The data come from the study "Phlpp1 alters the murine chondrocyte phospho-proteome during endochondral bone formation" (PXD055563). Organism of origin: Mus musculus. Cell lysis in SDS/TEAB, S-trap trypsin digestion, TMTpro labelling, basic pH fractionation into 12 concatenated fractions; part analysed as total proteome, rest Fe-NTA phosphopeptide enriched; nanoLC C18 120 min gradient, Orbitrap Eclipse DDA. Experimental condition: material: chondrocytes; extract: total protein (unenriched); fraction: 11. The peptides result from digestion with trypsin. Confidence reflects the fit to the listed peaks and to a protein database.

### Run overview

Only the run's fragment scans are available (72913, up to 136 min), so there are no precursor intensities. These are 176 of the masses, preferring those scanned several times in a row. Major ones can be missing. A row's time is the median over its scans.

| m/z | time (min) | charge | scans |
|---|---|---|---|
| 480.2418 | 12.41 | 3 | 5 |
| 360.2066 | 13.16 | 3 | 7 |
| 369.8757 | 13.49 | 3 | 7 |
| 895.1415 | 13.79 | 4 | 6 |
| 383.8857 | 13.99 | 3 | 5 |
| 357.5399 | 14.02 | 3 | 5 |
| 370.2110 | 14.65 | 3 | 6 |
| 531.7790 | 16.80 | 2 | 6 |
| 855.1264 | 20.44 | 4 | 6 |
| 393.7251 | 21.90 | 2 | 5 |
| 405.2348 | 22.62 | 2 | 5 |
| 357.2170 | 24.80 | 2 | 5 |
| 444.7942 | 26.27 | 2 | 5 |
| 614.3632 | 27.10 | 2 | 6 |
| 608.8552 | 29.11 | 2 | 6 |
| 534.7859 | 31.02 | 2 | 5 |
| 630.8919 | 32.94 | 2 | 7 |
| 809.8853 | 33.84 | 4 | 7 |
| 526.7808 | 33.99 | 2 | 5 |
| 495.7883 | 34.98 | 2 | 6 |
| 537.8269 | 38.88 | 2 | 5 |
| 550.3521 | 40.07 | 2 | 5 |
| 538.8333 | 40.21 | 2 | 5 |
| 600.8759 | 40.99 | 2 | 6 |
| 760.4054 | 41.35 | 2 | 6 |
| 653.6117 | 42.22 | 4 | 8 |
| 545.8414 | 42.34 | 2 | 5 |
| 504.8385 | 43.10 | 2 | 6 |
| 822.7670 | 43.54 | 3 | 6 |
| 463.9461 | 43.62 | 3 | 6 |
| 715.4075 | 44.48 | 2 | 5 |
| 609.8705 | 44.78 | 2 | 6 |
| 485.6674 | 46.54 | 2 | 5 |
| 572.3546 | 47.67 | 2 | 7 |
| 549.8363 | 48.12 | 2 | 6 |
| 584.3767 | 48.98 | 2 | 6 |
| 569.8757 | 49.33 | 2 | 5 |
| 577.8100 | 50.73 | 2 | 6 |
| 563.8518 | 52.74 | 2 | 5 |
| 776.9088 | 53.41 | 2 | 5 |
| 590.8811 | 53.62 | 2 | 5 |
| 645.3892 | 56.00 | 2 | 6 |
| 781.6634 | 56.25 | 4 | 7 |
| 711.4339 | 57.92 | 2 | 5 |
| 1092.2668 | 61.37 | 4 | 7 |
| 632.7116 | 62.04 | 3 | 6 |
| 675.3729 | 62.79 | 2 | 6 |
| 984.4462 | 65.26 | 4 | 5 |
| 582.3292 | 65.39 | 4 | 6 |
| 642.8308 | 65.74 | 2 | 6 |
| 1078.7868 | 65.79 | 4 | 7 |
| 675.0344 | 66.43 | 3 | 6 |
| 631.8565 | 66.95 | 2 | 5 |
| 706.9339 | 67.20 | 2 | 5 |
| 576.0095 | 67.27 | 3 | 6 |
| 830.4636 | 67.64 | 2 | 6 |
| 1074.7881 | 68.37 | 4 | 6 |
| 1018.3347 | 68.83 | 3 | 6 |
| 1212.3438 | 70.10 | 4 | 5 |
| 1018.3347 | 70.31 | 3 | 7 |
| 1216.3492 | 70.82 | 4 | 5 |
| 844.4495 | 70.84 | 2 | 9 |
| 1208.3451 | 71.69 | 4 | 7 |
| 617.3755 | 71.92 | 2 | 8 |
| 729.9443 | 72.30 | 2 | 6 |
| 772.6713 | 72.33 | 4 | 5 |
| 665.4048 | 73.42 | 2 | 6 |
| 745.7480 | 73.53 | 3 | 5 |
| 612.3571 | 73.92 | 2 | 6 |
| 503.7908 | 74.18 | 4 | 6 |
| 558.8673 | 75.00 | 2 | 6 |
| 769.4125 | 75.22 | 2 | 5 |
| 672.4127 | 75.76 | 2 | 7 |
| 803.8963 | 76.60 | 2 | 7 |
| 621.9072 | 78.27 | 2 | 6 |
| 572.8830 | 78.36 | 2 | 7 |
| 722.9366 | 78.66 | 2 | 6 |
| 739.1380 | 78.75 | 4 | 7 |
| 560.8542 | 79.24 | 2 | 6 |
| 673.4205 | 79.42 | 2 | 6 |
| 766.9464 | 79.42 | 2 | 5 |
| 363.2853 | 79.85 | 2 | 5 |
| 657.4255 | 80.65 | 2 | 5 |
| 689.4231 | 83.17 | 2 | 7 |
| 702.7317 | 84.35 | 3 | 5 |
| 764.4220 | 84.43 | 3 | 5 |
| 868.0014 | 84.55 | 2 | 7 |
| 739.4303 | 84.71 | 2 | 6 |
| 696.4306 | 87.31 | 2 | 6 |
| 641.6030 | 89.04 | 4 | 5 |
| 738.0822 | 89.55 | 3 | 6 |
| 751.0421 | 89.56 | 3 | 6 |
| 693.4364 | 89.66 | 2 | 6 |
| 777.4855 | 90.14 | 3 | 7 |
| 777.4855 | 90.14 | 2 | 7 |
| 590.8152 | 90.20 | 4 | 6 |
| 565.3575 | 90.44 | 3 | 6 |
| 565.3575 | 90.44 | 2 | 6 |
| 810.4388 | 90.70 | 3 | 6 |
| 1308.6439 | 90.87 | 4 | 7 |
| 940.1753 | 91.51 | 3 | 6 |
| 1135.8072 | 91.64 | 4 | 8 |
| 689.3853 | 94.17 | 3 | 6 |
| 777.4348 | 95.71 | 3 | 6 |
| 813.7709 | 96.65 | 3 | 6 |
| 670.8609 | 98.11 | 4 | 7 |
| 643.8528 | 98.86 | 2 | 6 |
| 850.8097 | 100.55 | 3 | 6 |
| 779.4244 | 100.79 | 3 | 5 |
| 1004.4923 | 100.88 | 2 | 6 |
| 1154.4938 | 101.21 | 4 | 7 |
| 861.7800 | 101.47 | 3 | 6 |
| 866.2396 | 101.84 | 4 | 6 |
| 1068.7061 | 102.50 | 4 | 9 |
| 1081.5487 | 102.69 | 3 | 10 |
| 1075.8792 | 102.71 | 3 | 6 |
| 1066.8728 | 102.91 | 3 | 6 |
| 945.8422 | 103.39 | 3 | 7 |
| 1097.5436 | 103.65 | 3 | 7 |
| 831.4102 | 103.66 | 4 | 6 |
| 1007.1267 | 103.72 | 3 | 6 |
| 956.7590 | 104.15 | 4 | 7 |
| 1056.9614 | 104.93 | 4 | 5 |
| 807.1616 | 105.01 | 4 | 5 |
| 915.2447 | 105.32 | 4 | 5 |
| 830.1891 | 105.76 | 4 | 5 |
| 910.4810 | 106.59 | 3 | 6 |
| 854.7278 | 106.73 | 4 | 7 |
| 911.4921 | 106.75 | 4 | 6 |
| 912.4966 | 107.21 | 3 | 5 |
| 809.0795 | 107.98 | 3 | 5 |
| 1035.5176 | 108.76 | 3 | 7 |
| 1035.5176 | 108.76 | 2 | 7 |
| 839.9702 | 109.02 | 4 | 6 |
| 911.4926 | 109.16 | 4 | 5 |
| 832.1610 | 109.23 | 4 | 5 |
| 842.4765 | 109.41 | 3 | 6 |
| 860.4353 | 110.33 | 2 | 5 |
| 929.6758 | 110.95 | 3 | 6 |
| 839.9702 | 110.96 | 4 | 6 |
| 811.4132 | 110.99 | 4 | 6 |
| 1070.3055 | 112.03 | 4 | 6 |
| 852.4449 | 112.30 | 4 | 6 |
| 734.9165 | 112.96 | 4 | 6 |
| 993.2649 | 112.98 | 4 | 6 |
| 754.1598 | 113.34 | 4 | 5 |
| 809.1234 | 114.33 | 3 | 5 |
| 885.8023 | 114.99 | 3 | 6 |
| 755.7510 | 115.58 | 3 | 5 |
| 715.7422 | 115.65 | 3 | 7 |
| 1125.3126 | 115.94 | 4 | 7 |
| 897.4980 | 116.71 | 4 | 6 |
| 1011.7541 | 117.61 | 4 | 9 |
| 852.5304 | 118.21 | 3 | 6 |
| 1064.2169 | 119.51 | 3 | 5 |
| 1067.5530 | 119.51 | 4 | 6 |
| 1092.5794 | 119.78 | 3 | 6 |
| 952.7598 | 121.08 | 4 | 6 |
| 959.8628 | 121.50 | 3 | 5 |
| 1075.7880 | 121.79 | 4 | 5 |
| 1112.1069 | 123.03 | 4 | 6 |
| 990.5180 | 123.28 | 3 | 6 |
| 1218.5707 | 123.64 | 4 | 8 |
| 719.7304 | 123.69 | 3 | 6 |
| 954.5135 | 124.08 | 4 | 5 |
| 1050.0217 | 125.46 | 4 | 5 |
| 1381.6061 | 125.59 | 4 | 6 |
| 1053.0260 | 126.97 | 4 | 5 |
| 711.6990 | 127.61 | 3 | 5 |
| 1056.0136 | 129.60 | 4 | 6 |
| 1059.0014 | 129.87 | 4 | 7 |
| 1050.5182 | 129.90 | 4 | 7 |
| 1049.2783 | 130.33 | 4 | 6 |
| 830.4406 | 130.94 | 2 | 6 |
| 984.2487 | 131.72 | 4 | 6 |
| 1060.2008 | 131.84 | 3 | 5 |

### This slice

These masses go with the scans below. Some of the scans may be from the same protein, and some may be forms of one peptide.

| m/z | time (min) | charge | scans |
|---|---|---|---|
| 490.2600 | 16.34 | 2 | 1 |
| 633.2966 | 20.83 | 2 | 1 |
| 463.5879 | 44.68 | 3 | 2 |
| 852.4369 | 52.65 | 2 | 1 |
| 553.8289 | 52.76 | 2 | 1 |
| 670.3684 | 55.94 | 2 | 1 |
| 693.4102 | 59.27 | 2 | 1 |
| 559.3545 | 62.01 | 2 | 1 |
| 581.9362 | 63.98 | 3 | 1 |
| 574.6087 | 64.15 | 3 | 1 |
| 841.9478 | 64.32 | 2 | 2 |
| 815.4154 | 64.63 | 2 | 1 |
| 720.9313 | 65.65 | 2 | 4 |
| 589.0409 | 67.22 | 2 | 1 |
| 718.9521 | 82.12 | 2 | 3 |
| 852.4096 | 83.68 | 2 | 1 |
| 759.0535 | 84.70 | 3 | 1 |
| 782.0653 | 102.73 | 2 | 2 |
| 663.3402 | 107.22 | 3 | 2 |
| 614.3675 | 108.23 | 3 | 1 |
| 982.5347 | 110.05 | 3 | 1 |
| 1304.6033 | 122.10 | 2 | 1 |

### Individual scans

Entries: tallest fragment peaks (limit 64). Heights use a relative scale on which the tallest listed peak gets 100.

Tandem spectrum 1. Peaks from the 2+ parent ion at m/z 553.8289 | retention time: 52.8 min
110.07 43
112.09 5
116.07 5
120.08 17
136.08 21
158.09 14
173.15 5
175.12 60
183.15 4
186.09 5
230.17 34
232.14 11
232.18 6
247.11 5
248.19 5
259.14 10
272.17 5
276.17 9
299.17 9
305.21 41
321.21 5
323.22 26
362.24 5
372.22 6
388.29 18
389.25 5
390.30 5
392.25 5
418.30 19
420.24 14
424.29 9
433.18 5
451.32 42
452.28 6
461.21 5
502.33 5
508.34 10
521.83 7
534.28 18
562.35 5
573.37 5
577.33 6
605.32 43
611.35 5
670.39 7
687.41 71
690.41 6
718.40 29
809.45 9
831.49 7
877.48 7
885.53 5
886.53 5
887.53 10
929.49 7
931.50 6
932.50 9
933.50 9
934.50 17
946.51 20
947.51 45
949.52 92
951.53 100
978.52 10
Ranked matches:
1. (+304.21)-DNALLTR [0.99]
Peak labels:
687.41	y6
175.12	y1
605.32	b3
305.21	whole tag
718.40	b4
534.28	b2
158.09	y1-NH3
420.24	b1
259.14	y2-NH3
276.17	y2
299.17	internal-NAL
831.49	b5
670.39	y6-NH3
690.41	a4
372.22	y3-NH3
577.33	a3
502.33	y4
389.25	y3
112.09	imm R-NH3
392.25	a1
573.37	y5

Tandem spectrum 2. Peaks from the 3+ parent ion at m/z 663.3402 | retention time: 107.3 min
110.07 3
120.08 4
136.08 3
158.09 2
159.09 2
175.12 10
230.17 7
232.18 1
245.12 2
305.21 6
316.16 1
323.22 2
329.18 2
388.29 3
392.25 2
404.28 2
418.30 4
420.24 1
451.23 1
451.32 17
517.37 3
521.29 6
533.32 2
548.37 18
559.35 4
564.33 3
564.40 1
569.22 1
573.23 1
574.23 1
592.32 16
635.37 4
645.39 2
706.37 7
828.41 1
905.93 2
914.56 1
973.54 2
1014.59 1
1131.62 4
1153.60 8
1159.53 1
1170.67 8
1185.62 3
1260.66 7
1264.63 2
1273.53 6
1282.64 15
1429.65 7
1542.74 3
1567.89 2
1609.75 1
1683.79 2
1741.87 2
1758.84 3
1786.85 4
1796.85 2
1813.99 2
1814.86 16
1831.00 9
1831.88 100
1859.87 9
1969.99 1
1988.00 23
Ranked matches:
1. (+304.21)-GAGTDEGC(+57.02)LIEILASR, carrying a sodium ion in place of a proton (+21.982 Da) at an undetermined site [0.40]
Peak labels:
1988.00	precursor
1282.64	y11
175.12	y1
706.37	b5
1429.65	b11
305.21	whole tag
559.35	y5
1131.62	y10
1542.74	b12
158.09	y1-NH3
1264.63	y11-H2O
245.12	y2-NH3
316.16	y3-NH3
914.56	y8
1609.75	y15-NH3

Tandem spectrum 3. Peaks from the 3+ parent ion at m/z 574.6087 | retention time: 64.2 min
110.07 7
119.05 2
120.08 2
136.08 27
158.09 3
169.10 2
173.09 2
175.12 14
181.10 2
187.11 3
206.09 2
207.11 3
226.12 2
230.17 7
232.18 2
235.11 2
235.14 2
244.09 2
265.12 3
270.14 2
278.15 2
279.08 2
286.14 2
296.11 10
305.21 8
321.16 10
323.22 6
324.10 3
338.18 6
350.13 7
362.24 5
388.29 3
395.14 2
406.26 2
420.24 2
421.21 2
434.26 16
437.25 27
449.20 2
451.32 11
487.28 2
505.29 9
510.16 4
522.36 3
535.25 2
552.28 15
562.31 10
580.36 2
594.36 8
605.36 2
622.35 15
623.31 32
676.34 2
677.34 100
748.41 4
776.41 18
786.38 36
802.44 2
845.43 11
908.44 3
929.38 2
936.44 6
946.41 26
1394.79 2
Ranked matches:
1. (+304.21)-EAGDVC(+57.02)YADVYR [0.99]
Peak labels:
677.34	b4
786.38	y6
623.31	y5
136.08	imm Y
437.25	y3
946.41	y7
776.41	b5
434.26	b1
552.28	y4
175.12	y1
562.31	b3
296.11	internal-C(+57.02)Y-CO
321.16	y2-NH3
505.29	b2
305.21	whole tag
350.13	internal-YAD
936.44	b6
338.18	y2
748.41	a5
510.16	internal-C(+57.02)YAD
158.09	y1-NH3
908.44	a6
324.10	internal-C(+57.02)Y
207.11	internal-YA-CO
929.38	y7-NH3
406.26	a1
286.14	internal-ADV
395.14	internal-C(+57.02)YA
235.11	internal-YA
244.09	internal-AGD
487.28	b2-H2O
535.25	y4-NH3
449.20	internal-YADV

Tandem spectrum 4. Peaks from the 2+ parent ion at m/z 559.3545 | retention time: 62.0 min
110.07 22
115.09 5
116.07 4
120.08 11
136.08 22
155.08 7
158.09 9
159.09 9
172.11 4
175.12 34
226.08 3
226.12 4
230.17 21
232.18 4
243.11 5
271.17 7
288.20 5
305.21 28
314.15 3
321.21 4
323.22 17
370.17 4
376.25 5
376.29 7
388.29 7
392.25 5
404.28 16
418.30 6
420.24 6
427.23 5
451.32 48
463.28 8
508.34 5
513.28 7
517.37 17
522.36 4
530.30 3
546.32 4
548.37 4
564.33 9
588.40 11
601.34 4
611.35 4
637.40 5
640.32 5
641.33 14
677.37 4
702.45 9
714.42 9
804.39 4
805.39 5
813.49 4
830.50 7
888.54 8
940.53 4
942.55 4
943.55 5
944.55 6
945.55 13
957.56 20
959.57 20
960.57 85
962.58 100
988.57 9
Ranked matches:
1. (+304.21)-VLANQLR [0.99]
Peak labels:
175.12	y1
305.21	whole tag
517.37	b2
404.28	b1
588.40	b3
714.42	y6
702.45	b4
158.09	y1-NH3
376.29	a1
271.17	y2-NH3
830.50	b5
513.28	y4-NH3
288.20	y2
601.34	y5
530.30	y4

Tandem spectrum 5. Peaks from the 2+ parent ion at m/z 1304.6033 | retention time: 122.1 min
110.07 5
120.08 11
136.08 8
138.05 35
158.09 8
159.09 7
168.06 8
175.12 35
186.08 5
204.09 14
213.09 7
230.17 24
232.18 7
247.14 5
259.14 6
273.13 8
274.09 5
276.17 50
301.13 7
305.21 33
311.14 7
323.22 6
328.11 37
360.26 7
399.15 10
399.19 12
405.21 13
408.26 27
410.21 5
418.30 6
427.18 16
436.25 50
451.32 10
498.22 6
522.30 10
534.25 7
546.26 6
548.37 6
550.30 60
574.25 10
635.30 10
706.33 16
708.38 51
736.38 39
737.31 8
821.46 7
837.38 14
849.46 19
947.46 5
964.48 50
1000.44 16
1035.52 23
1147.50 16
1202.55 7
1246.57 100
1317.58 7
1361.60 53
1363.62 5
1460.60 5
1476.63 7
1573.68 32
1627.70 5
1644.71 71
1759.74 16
Ranked matches:
1. (+304.21)-MNWIDAPDDVFYMATEETR [0.99]
Peak labels:
1246.57	y10
1644.71	y14
550.30	b2
1361.60	y11
708.38	a3
436.25	b1
276.17	y2
964.48	b5
736.38	b3
328.11	internal-PDD
175.12	y1
305.21	whole tag
1573.68	y13
408.26	a1
1035.52	b6
849.46	b4
1147.50	y9
427.18	internal-PDDV
1759.74	y15
1000.44	y8
706.33	y6
837.38	y7
405.21	y3
120.08	imm F
635.30	y5
522.30	a2
399.15	internal-DAPD
574.25	internal-PDDVF
136.08	imm Y
273.13	internal-NW-CO
158.09	y1-NH3
737.31	internal-PDDVFY
311.14	internal-FY
534.25	y4
159.09	imm W
301.13	internal-NW
821.46	a4
213.09	internal-PD
1476.63	y12
259.14	y2-NH3
247.14	internal-VF
947.46	b5-NH3
410.21	internal-VFY

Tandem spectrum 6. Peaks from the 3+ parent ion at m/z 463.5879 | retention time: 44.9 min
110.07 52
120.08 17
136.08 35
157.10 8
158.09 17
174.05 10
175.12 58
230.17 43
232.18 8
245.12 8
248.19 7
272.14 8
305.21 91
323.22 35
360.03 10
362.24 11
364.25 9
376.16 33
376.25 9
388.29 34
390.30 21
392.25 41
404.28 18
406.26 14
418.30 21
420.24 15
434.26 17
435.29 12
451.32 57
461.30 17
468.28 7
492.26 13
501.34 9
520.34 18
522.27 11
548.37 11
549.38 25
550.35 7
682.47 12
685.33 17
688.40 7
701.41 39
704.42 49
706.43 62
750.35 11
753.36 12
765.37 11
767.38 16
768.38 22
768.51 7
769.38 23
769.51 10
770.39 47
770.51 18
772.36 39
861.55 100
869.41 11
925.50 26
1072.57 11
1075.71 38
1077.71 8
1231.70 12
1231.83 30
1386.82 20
Ranked matches:
1. SK(+304.21)PSYFAER [0.99]
Peak labels:
305.21	whole tag
175.12	y1
704.42	b4
772.36	y6
136.08	imm Y
520.34	b2
158.09	y1-NH3
120.08	imm F
685.33	y5
869.41	y7
522.27	y4

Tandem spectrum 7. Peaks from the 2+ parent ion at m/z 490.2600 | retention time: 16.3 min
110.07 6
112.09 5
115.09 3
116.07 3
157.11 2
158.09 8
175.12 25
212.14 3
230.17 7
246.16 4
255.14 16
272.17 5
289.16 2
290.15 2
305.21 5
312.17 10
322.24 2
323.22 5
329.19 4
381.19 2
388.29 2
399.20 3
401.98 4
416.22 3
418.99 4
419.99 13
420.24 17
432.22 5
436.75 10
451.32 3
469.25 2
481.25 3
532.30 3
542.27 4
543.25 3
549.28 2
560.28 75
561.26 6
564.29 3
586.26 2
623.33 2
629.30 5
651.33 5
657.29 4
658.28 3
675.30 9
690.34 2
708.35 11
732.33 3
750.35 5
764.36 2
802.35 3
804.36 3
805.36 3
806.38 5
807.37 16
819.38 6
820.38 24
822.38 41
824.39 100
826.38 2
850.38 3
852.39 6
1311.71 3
Ranked matches:
1. (+304.21)-N(+0.98)GSSGPR [0.99]
Peak labels:
560.28	y6
175.12	y1
420.24	b1
255.14	y2-NH3
708.35	b5
312.17	y3-NH3
158.09	y1-NH3
651.33	b4
272.17	y2
305.21	whole tag
112.09	imm R-NH3
542.27	y6-H2O
329.19	y3
543.25	y6-NH3
564.29	b3
481.25	precursor-H2O++
399.20	y4-NH3
416.22	y4
623.33	a4
690.34	b5-H2O
157.11	y1-H2O

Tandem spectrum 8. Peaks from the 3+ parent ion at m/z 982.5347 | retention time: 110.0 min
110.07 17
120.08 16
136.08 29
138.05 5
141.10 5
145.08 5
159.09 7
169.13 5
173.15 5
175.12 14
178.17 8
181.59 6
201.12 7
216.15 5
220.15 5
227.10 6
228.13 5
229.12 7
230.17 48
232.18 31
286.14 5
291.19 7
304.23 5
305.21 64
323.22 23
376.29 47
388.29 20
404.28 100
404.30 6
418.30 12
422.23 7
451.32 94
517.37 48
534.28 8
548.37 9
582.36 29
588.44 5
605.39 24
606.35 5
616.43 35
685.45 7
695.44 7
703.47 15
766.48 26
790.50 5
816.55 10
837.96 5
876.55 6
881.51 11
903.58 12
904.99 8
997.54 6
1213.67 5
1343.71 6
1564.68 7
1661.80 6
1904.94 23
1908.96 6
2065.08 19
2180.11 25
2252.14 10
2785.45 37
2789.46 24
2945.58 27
Ranked matches:
1. (+304.21)-VLVSLSAAGRDEGNYLDDALMK(+304.21) [0.99]
Peak labels:
404.28	b1
451.32	y1
305.21	whole tag
517.37	b2
376.29	a1
616.43	b3
136.08	imm Y
582.36	y2
2945.58	precursor
766.48	y4
2180.11	b18
2065.08	b17
703.47	b4
903.58	b6
881.51	y5
816.55	b5
229.12	internal-LD
695.44	y3
685.45	b4-H2O
201.12	internal-SL
588.44	a3

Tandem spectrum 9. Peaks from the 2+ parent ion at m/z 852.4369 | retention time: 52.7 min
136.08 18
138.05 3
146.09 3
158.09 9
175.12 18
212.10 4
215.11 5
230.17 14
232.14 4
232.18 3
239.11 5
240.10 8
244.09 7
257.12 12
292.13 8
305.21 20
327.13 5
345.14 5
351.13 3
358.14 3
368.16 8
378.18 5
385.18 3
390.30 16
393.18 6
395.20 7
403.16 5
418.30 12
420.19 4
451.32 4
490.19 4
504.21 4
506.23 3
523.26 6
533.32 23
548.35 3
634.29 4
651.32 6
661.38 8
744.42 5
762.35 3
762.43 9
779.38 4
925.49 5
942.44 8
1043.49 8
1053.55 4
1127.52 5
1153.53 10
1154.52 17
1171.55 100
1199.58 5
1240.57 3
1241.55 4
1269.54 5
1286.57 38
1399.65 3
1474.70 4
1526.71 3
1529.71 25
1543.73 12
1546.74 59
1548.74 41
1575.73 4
Ranked matches:
1. (+304.21)-IN(+0.98)QTYQQQYGR [0.99]
Peak labels:
1171.55	y9
1286.57	y10
533.32	b2
305.21	whole tag
175.12	y1
136.08	imm Y
1154.52	y9-NH3
390.30	a1
418.30	b1
257.12	internal-QQ
1153.53	y9-H2O
762.43	b4
158.09	y1-NH3
942.44	y7
292.13	internal-YQ
1043.49	y8
661.38	b3
395.20	y3
244.09	internal-N(+0.98)Q
523.26	y4
651.32	y5
393.18	internal-QTY
378.18	y3-NH3
345.14	internal-N(+0.98)QT
925.49	b5
215.11	y2-NH3
1269.54	y10-NH3
327.13	internal-N(+0.98)QT-H2O
744.42	b4-H2O
779.38	y6
1053.55	b6
232.14	y2
634.29	y5-NH3
420.19	internal-YQQ
506.23	y4-NH3
762.35	y6-NH3
385.18	internal-QQQ

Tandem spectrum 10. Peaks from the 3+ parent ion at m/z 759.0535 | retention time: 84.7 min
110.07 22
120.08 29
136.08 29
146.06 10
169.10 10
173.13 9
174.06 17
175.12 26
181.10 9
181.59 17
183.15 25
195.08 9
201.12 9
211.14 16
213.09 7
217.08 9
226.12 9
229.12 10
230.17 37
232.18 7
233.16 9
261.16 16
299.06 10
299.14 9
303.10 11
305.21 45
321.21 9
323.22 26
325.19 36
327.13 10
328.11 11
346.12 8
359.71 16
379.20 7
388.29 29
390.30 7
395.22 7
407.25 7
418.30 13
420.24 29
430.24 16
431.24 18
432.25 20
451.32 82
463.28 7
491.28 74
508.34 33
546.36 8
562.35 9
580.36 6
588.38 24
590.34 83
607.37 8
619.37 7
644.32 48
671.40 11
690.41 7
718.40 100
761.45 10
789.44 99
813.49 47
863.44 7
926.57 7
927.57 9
Ranked matches:
1. (+42.01)-METDVTSDTVEVLPQHK(+304.21) [0.75]
Peak labels:
451.32	y1
813.49	y4
305.21	whole tag
588.38	y2
110.07	imm H
174.06	b1
303.10	b2
146.06	a1
407.25	y4++
926.57	y5

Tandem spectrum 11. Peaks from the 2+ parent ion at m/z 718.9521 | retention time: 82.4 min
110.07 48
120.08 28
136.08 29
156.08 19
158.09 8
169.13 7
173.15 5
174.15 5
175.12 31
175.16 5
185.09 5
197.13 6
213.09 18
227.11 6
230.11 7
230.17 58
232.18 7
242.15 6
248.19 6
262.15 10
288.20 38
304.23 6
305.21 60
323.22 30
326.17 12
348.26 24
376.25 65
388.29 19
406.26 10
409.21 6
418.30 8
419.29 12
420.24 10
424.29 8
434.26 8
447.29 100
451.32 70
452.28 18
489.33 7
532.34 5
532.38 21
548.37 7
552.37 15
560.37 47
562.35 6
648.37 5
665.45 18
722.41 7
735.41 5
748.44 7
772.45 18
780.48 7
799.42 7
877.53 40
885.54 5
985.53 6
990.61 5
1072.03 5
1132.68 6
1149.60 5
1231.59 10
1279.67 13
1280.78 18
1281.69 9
Ranked matches:
1. (+304.21)-AALPDLTK(+304.21) [0.99]
Peak labels:
447.29	b2
451.32	y1
376.25	b1
305.21	whole tag
560.37	b3
877.53	y5
348.26	a1
532.38	a3
665.45	y3
772.45	b5
552.37	y2
419.29	a2
326.17	internal-LPD
780.48	y4
885.54	b6
990.61	y6

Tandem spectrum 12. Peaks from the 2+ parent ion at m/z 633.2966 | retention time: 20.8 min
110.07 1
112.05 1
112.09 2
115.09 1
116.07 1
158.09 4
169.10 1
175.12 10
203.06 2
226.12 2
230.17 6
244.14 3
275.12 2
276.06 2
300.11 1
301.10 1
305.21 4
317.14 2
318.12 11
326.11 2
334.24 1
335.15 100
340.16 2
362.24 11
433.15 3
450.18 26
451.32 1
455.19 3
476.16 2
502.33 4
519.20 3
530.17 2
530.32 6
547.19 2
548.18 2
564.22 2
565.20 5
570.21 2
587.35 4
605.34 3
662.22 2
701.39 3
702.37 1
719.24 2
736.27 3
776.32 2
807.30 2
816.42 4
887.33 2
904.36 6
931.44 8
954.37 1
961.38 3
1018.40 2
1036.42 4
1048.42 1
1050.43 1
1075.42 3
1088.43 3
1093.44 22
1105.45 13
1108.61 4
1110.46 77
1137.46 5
Ranked matches:
1. (+304.21)-GPAGNN(+0.98)DC(+57.02)R [0.95]
Peak labels:
335.15	y2
450.18	y3
362.24	b1
318.12	y2-NH3
175.12	y1
931.44	b7
530.32	b3
904.36	y8
565.20	y4
816.42	b6
502.33	a3
158.09	y1-NH3
305.21	whole tag
587.35	b4
701.39	b5
433.15	y3-NH3
736.27	y6
455.19	internal-PAGNN(+0.98)
548.18	y4-NH3
570.21	internal-PAGNN(+0.98)D
662.22	y5-NH3
340.16	internal-PAGN
547.19	y4-H2O
112.09	imm R-NH3
719.24	y6-NH3
887.33	y8-NH3
226.12	internal-PAG
807.30	y7
276.06	internal-DC(+57.02)
317.14	y2-H2O
334.24	a1
169.10	internal-PA

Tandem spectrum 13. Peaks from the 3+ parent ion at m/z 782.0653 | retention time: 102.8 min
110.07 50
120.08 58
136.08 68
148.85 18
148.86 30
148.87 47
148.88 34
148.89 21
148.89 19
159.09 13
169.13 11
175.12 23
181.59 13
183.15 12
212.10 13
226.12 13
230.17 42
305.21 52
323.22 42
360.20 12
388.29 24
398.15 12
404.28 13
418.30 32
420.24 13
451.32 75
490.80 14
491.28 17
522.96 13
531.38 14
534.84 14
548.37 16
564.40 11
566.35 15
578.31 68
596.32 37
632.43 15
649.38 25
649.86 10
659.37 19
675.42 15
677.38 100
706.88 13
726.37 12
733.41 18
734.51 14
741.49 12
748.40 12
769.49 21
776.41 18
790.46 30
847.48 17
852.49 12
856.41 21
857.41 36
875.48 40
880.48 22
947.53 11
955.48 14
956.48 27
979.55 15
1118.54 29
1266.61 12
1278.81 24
Ranked matches:
1. (+304.21)-DASVIGTEFYVMEHVQGR with an M+2 precursor [0.99]
Peak labels:
677.38	b4
136.08	imm Y
578.31	b3
120.08	imm F
305.21	whole tag
110.07	imm H
596.32	y5
857.41	y7 iso1
790.46	b5
1118.54	y9
956.48	y8 iso1
649.38	a4
175.12	y1
856.41	y7
659.37	b4-H2O
491.28	b2
847.48	b6
955.48	y8
420.24	b1
360.20	y3
398.15	internal-MEH

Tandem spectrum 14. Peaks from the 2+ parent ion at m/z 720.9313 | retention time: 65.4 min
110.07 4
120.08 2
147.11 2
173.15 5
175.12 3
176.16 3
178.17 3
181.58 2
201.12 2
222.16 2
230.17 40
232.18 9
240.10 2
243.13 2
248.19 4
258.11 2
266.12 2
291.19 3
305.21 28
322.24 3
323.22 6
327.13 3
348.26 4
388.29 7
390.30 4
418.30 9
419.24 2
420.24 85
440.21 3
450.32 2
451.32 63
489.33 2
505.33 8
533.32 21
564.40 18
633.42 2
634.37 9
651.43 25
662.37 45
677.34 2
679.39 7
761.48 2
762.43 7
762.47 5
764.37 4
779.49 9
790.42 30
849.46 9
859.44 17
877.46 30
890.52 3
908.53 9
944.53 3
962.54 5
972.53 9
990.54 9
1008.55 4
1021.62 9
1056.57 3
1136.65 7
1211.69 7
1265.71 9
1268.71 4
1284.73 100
Ranked matches:
1. (+304.21)-DIEQSIK(+304.21) [0.99]
Peak labels:
420.24	b1
451.32	y1
662.37	b3
877.46	b5
790.42	b4
305.21	whole tag
651.43	y3
533.32	b2
564.40	y2
859.44	b5-H2O
990.54	b6
779.49	y4
972.53	b6-H2O
849.46	a5
908.53	y5
1021.62	y6
634.37	a3
505.33	a2
762.43	a4
962.54	a6
762.47	y4-NH3
890.52	y5-H2O
243.13	internal-IE
258.11	internal-EQ
240.10	internal-EQ-H2O
633.42	y3-H2O
761.48	y4-H2O
201.12	internal-SI

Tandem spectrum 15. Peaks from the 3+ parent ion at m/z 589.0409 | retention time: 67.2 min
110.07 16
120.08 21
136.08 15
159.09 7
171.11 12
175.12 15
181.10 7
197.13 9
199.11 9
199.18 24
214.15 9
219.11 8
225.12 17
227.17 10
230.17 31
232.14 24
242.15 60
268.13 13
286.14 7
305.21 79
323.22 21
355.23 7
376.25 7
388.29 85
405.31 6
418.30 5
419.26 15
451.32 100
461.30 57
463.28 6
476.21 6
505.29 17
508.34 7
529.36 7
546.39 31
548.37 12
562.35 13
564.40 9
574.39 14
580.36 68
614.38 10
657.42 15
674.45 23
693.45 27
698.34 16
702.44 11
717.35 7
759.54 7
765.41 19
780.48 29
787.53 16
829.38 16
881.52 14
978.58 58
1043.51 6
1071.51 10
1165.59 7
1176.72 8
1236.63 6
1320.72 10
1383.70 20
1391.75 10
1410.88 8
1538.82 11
Ranked matches:
1. IQLK(+304.21)PTSIEK(+304.21) [0.99]
Peak labels:
451.32	y1
305.21	whole tag
580.36	y2
242.15	b2
978.58	y6
780.48	y4
693.45	y3
674.45	internal-QLK(+304.21)
225.12	b2-NH3
787.53	b4
881.52	y5
268.13	internal-PTS-H2O
562.35	y2-H2O
214.15	a2
1410.88	y7
286.14	internal-PTS
355.23	b3
759.54	a4

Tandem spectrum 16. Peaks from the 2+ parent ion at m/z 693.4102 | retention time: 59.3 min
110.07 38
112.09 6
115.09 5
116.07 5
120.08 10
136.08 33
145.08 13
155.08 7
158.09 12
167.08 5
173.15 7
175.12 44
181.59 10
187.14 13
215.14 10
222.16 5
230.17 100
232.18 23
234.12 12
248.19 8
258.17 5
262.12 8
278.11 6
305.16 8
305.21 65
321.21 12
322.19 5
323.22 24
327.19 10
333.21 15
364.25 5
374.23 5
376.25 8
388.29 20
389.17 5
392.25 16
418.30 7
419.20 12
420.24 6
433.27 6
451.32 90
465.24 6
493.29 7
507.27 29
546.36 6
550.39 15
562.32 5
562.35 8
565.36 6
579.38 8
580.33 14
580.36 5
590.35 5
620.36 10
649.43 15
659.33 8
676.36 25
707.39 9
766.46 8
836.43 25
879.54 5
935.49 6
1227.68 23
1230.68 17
Ranked matches:
1. (+304.21)-SDLSEVK(+304.21) [0.99]
Peak labels:
451.32	y1
305.21	whole tag
507.27	b2
836.43	b5
392.25	b1
550.39	y2
620.36	b3
707.39	b4
766.46	y4
879.54	y5
364.25	a1

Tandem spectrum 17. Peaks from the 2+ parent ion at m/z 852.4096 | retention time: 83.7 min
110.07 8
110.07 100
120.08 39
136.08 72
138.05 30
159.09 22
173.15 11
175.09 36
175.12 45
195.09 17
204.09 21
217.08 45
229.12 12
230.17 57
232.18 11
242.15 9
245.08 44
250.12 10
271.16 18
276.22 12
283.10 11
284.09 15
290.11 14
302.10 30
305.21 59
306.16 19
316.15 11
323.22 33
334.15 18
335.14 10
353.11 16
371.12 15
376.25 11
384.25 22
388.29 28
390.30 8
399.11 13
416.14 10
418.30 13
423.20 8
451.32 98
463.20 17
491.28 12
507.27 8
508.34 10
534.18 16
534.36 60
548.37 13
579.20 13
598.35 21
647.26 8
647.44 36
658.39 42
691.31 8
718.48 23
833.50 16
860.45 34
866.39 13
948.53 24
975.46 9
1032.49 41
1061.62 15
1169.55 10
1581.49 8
Ranked matches:
1. DEGNYLDDALM(+15.99)K(+304.21) [0.99]
Peak labels:
451.32	y1
136.08	imm Y
534.36	y2-CH4SO
305.21	whole tag
217.08	a2
245.08	b2
647.44	y3-CH4SO
302.10	b3
948.53	y6-CH4SO
718.48	y4-CH4SO
598.35	y2
833.50	y5-CH4SO
284.09	b3-H2O
1061.62	y7-CH4SO
579.20	b5
399.11	b4-NH3
416.14	b4
335.14	internal-GNY

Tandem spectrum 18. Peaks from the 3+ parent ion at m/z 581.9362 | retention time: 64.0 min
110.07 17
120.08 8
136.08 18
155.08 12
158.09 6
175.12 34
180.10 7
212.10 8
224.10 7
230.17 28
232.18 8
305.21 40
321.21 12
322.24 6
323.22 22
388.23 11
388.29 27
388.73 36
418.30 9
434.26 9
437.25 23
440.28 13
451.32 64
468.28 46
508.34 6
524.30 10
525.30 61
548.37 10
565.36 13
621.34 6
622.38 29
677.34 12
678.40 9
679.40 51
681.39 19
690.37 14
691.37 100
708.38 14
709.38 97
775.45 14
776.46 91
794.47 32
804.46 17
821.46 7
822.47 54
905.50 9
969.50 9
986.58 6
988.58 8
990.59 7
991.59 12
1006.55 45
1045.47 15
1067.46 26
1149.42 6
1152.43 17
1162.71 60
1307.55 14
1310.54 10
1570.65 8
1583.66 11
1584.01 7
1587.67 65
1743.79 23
Ranked matches: no reliable match

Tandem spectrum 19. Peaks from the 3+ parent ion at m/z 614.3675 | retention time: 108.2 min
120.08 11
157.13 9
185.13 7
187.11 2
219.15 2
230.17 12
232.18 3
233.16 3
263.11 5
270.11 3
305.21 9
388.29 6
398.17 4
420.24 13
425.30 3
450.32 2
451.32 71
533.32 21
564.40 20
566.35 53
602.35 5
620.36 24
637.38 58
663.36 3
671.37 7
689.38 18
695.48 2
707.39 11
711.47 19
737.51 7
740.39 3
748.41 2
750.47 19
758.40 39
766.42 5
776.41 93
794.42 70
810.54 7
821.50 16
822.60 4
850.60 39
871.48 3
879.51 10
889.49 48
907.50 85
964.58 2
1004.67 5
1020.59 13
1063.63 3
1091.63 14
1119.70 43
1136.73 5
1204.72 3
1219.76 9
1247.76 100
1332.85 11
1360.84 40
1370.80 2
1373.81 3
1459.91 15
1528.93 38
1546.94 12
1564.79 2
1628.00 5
Ranked matches:
1. (+304.21)-DISSSLIALADK(+304.21) [0.99]
Peak labels:
776.41	b5-H2O
907.50	b6
451.32	y1
794.42	b5
637.38	y3
566.35	y2
889.49	b6-H2O
620.36	b3
533.32	b2
750.47	y4
689.38	b4-H2O
821.50	y5
1091.63	b8
1020.59	b7
420.24	b1
707.39	b4
879.51	a6
305.21	whole tag
157.13	internal-IA-CO
185.13	internal-IA
602.35	b3-H2O
766.42	a5
1063.63	a8
1204.72	b9
Probably mixed in: (+304.21)-K(+304.21)IPGDQIVSVVFIK(+304.21)/4 at m/z 614.64, with y2 564.40, y3 711.47, y4 810.54, b2 850.60, b4 1004.67, b5 1119.70, b6 1247.76, b7 1360.84, b8 1459.91, b9 1546.94

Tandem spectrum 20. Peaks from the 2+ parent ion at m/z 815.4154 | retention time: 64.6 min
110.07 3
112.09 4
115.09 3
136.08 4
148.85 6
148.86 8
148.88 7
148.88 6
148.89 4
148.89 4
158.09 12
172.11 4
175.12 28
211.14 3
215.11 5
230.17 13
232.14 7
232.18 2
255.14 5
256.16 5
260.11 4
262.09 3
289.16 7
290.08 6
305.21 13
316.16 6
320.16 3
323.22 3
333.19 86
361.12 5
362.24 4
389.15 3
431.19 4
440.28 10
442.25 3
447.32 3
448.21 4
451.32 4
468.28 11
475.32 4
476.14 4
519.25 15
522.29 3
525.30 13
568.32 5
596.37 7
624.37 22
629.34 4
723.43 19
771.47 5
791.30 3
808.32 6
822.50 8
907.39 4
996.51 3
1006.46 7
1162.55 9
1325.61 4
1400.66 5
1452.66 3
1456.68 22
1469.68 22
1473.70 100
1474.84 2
Ranked matches:
1. (+304.21)-YGVVVC(+57.02)EADTGR [0.99]
Peak labels:
333.19	y3
175.12	y1
624.37	b3
723.43	b4
519.25	y5
305.21	whole tag
525.30	b2
158.09	y1-NH3
468.28	b1
440.28	a1
1162.55	y11
822.50	b5
596.37	a3
232.14	y2
1006.46	y9
808.32	y7
290.08	internal-C(+57.02)E
316.16	y3-NH3
256.16	internal-GVV
215.11	y2-NH3
361.12	internal-C(+57.02)EA
448.21	y4
136.08	imm Y
431.19	y4-NH3
112.09	imm R-NH3
476.14	internal-C(+57.02)EAD
260.11	internal-VC(+57.02)
907.39	y8
262.09	internal-C(+57.02)E-CO
791.30	y7-NH3
389.15	internal-VC(+57.02)E

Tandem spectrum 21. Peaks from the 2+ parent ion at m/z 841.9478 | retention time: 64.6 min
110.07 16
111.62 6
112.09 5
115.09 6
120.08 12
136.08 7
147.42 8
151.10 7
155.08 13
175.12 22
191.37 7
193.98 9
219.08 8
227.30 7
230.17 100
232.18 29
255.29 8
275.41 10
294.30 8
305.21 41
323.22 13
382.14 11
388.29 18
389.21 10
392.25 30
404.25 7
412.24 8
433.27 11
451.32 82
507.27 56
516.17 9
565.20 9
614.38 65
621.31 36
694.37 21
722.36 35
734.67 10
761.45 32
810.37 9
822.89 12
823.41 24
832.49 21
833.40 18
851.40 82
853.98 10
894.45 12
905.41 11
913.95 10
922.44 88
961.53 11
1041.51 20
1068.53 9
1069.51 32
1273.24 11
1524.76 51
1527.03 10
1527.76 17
Ranked matches:
1. (+304.21)-SDNTEAFYK(+304.21) [0.99]
Peak labels:
922.44	b6
851.40	b5
451.32	y1
614.38	y2
507.27	b2
305.21	whole tag
621.31	b3
722.36	b4
1069.51	b7
761.45	y3
392.25	b1
823.41	a5
832.49	y4
694.37	a4
1041.51	a7
833.40	b5-H2O
120.08	imm F
894.45	a6
961.53	y5
905.41	b6-NH3
136.08	imm Y

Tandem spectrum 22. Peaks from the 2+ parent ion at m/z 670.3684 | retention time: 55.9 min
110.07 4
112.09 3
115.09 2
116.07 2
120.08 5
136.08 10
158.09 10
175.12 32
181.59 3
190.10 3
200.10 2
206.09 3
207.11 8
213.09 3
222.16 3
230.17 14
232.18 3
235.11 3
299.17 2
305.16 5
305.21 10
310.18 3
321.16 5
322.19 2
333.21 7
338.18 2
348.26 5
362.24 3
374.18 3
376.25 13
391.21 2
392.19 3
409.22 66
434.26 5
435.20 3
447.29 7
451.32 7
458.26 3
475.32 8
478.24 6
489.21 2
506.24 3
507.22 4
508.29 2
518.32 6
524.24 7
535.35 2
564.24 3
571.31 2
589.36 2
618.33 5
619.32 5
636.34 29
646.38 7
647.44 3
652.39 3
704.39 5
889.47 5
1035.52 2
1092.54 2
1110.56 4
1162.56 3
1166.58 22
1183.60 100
Ranked matches:
1. (+304.21)-GINDQGLYR [0.99]
Peak labels:
175.12	y1
636.34	y5
305.21	whole tag
158.09	y1-NH3
136.08	imm Y
475.32	b2
321.16	y2-NH3
619.32	y5-NH3
889.47	b6
704.39	b4
362.24	b1
112.09	imm R-NH3
589.36	b3
338.18	y2
508.29	y4
299.17	internal-QGL

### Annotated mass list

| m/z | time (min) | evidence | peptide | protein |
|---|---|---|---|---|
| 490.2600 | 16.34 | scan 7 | (+304.21)-N(+0.98)GSSGPR | gag |
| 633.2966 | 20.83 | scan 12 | (+304.21)-GPAGNN(+0.98)DC(+57.02)R | Srsf1 |
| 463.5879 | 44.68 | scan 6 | SK(+304.21)PSYFAER | Anxa4 |
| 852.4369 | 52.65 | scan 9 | (+304.21)-IN(+0.98)QTYQQQYGR | Anxa4 |
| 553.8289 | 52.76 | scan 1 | (+304.21)-DNALLTR | Nab1 |
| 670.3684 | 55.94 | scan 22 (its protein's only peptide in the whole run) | (+304.21)-GINDQGLYR | Arhgap10 (rests on one peptide) |
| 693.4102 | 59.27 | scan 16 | (+304.21)-SDLSEVK(+304.21) | Nab1 |
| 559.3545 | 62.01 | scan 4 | (+304.21)-VLANQLR | gag |
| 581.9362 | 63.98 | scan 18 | unknown | - |
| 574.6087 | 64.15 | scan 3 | (+304.21)-EAGDVC(+57.02)YADVYR | Srsf1 |
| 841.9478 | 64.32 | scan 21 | (+304.21)-SDNTEAFYK(+304.21) | Dnajc3 |
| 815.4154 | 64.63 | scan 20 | (+304.21)-YGVVVC(+57.02)EADTGR | Gmppb |
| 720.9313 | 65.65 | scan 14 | (+304.21)-DIEQSIK(+304.21) | Anxa4 |
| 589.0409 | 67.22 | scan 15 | IQLK(+304.21)PTSIEK(+304.21) | Gmppb |
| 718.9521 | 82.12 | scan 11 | (+304.21)-AALPDLTK(+304.21) | Dnajc3 |
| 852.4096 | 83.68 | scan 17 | DEGNYLDDALM(+15.99)K(+304.21) | Anxa4 |
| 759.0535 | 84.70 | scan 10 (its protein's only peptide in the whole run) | (+42.01)-METDVTSDTVEVLPQHK(+304.21) (uncertain) | Acad11, if the peptide is right (rests on one peptide) |
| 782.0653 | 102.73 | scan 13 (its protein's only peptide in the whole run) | (+304.21)-DASVIGTEFYVMEHVQGR with an M+2 precursor | Acad11 (rests on one peptide) |
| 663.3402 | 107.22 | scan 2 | (+304.21)-GAGTDEGC(+57.02)LIEILASR, carrying a sodium ion in place of a proton (+21.982 Da) at an undetermined site (only a guess) | Anxa4, if the peptide is right |
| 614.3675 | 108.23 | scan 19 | (+304.21)-DISSSLIALADK(+304.21) | Mta1 |
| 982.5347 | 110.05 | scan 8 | (+304.21)-VLVSLSAAGRDEGNYLDDALMK(+304.21) | Anxa4 |
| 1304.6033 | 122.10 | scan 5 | (+304.21)-MNWIDAPDDVFYMATEETR | Mta1 |

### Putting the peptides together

- Scans 1 and 16: 2 peptides of NGFI-A-binding protein 1 (Nab1, Q61122). These scans cover residues 212-218 and 286-292 of its 486 residues.
- Scans 3 and 12: 2 peptides of Serine/arginine-rich splicing factor 1 (Srsf1, Q6PDM2). These scans cover residues 9-17 and 143-154 of its 248 residues.
- Scans 4 and 7: 2 peptides of human endogenous retrovirus K endopeptidase (gag, Q61213). These scans cover residues 148-154 and 523-529 of its 827 residues.
- Scans 5 and 19: 2 peptides of Metastasis-associated protein MTA1 (Mta1, Q8K4B0). These scans cover residues 50-61 and 648-666 of its 715 residues.
- Scans 6, 8, 9, 14 and 17: 5 peptides of Annexin A4 (Anxa4, P97429). These scans cover residues 124-134, 151-172, 219-225 and 245-253 of its 319 residues. Scan 2 may belong here too.
- Scans 11 and 21: 2 peptides of DnaJ homolog subfamily C member 3 (Dnajc3, Q91YW3). These scans cover residues 89-96 and 219-227 of its 504 residues.
- Scans 15 and 20: 2 peptides of Mannose-1-phosphate guanylyltransferase catalytic subunit beta (Gmppb, Q8BTZ7). These scans cover residues 144-155 and 186-195 of its 360 residues.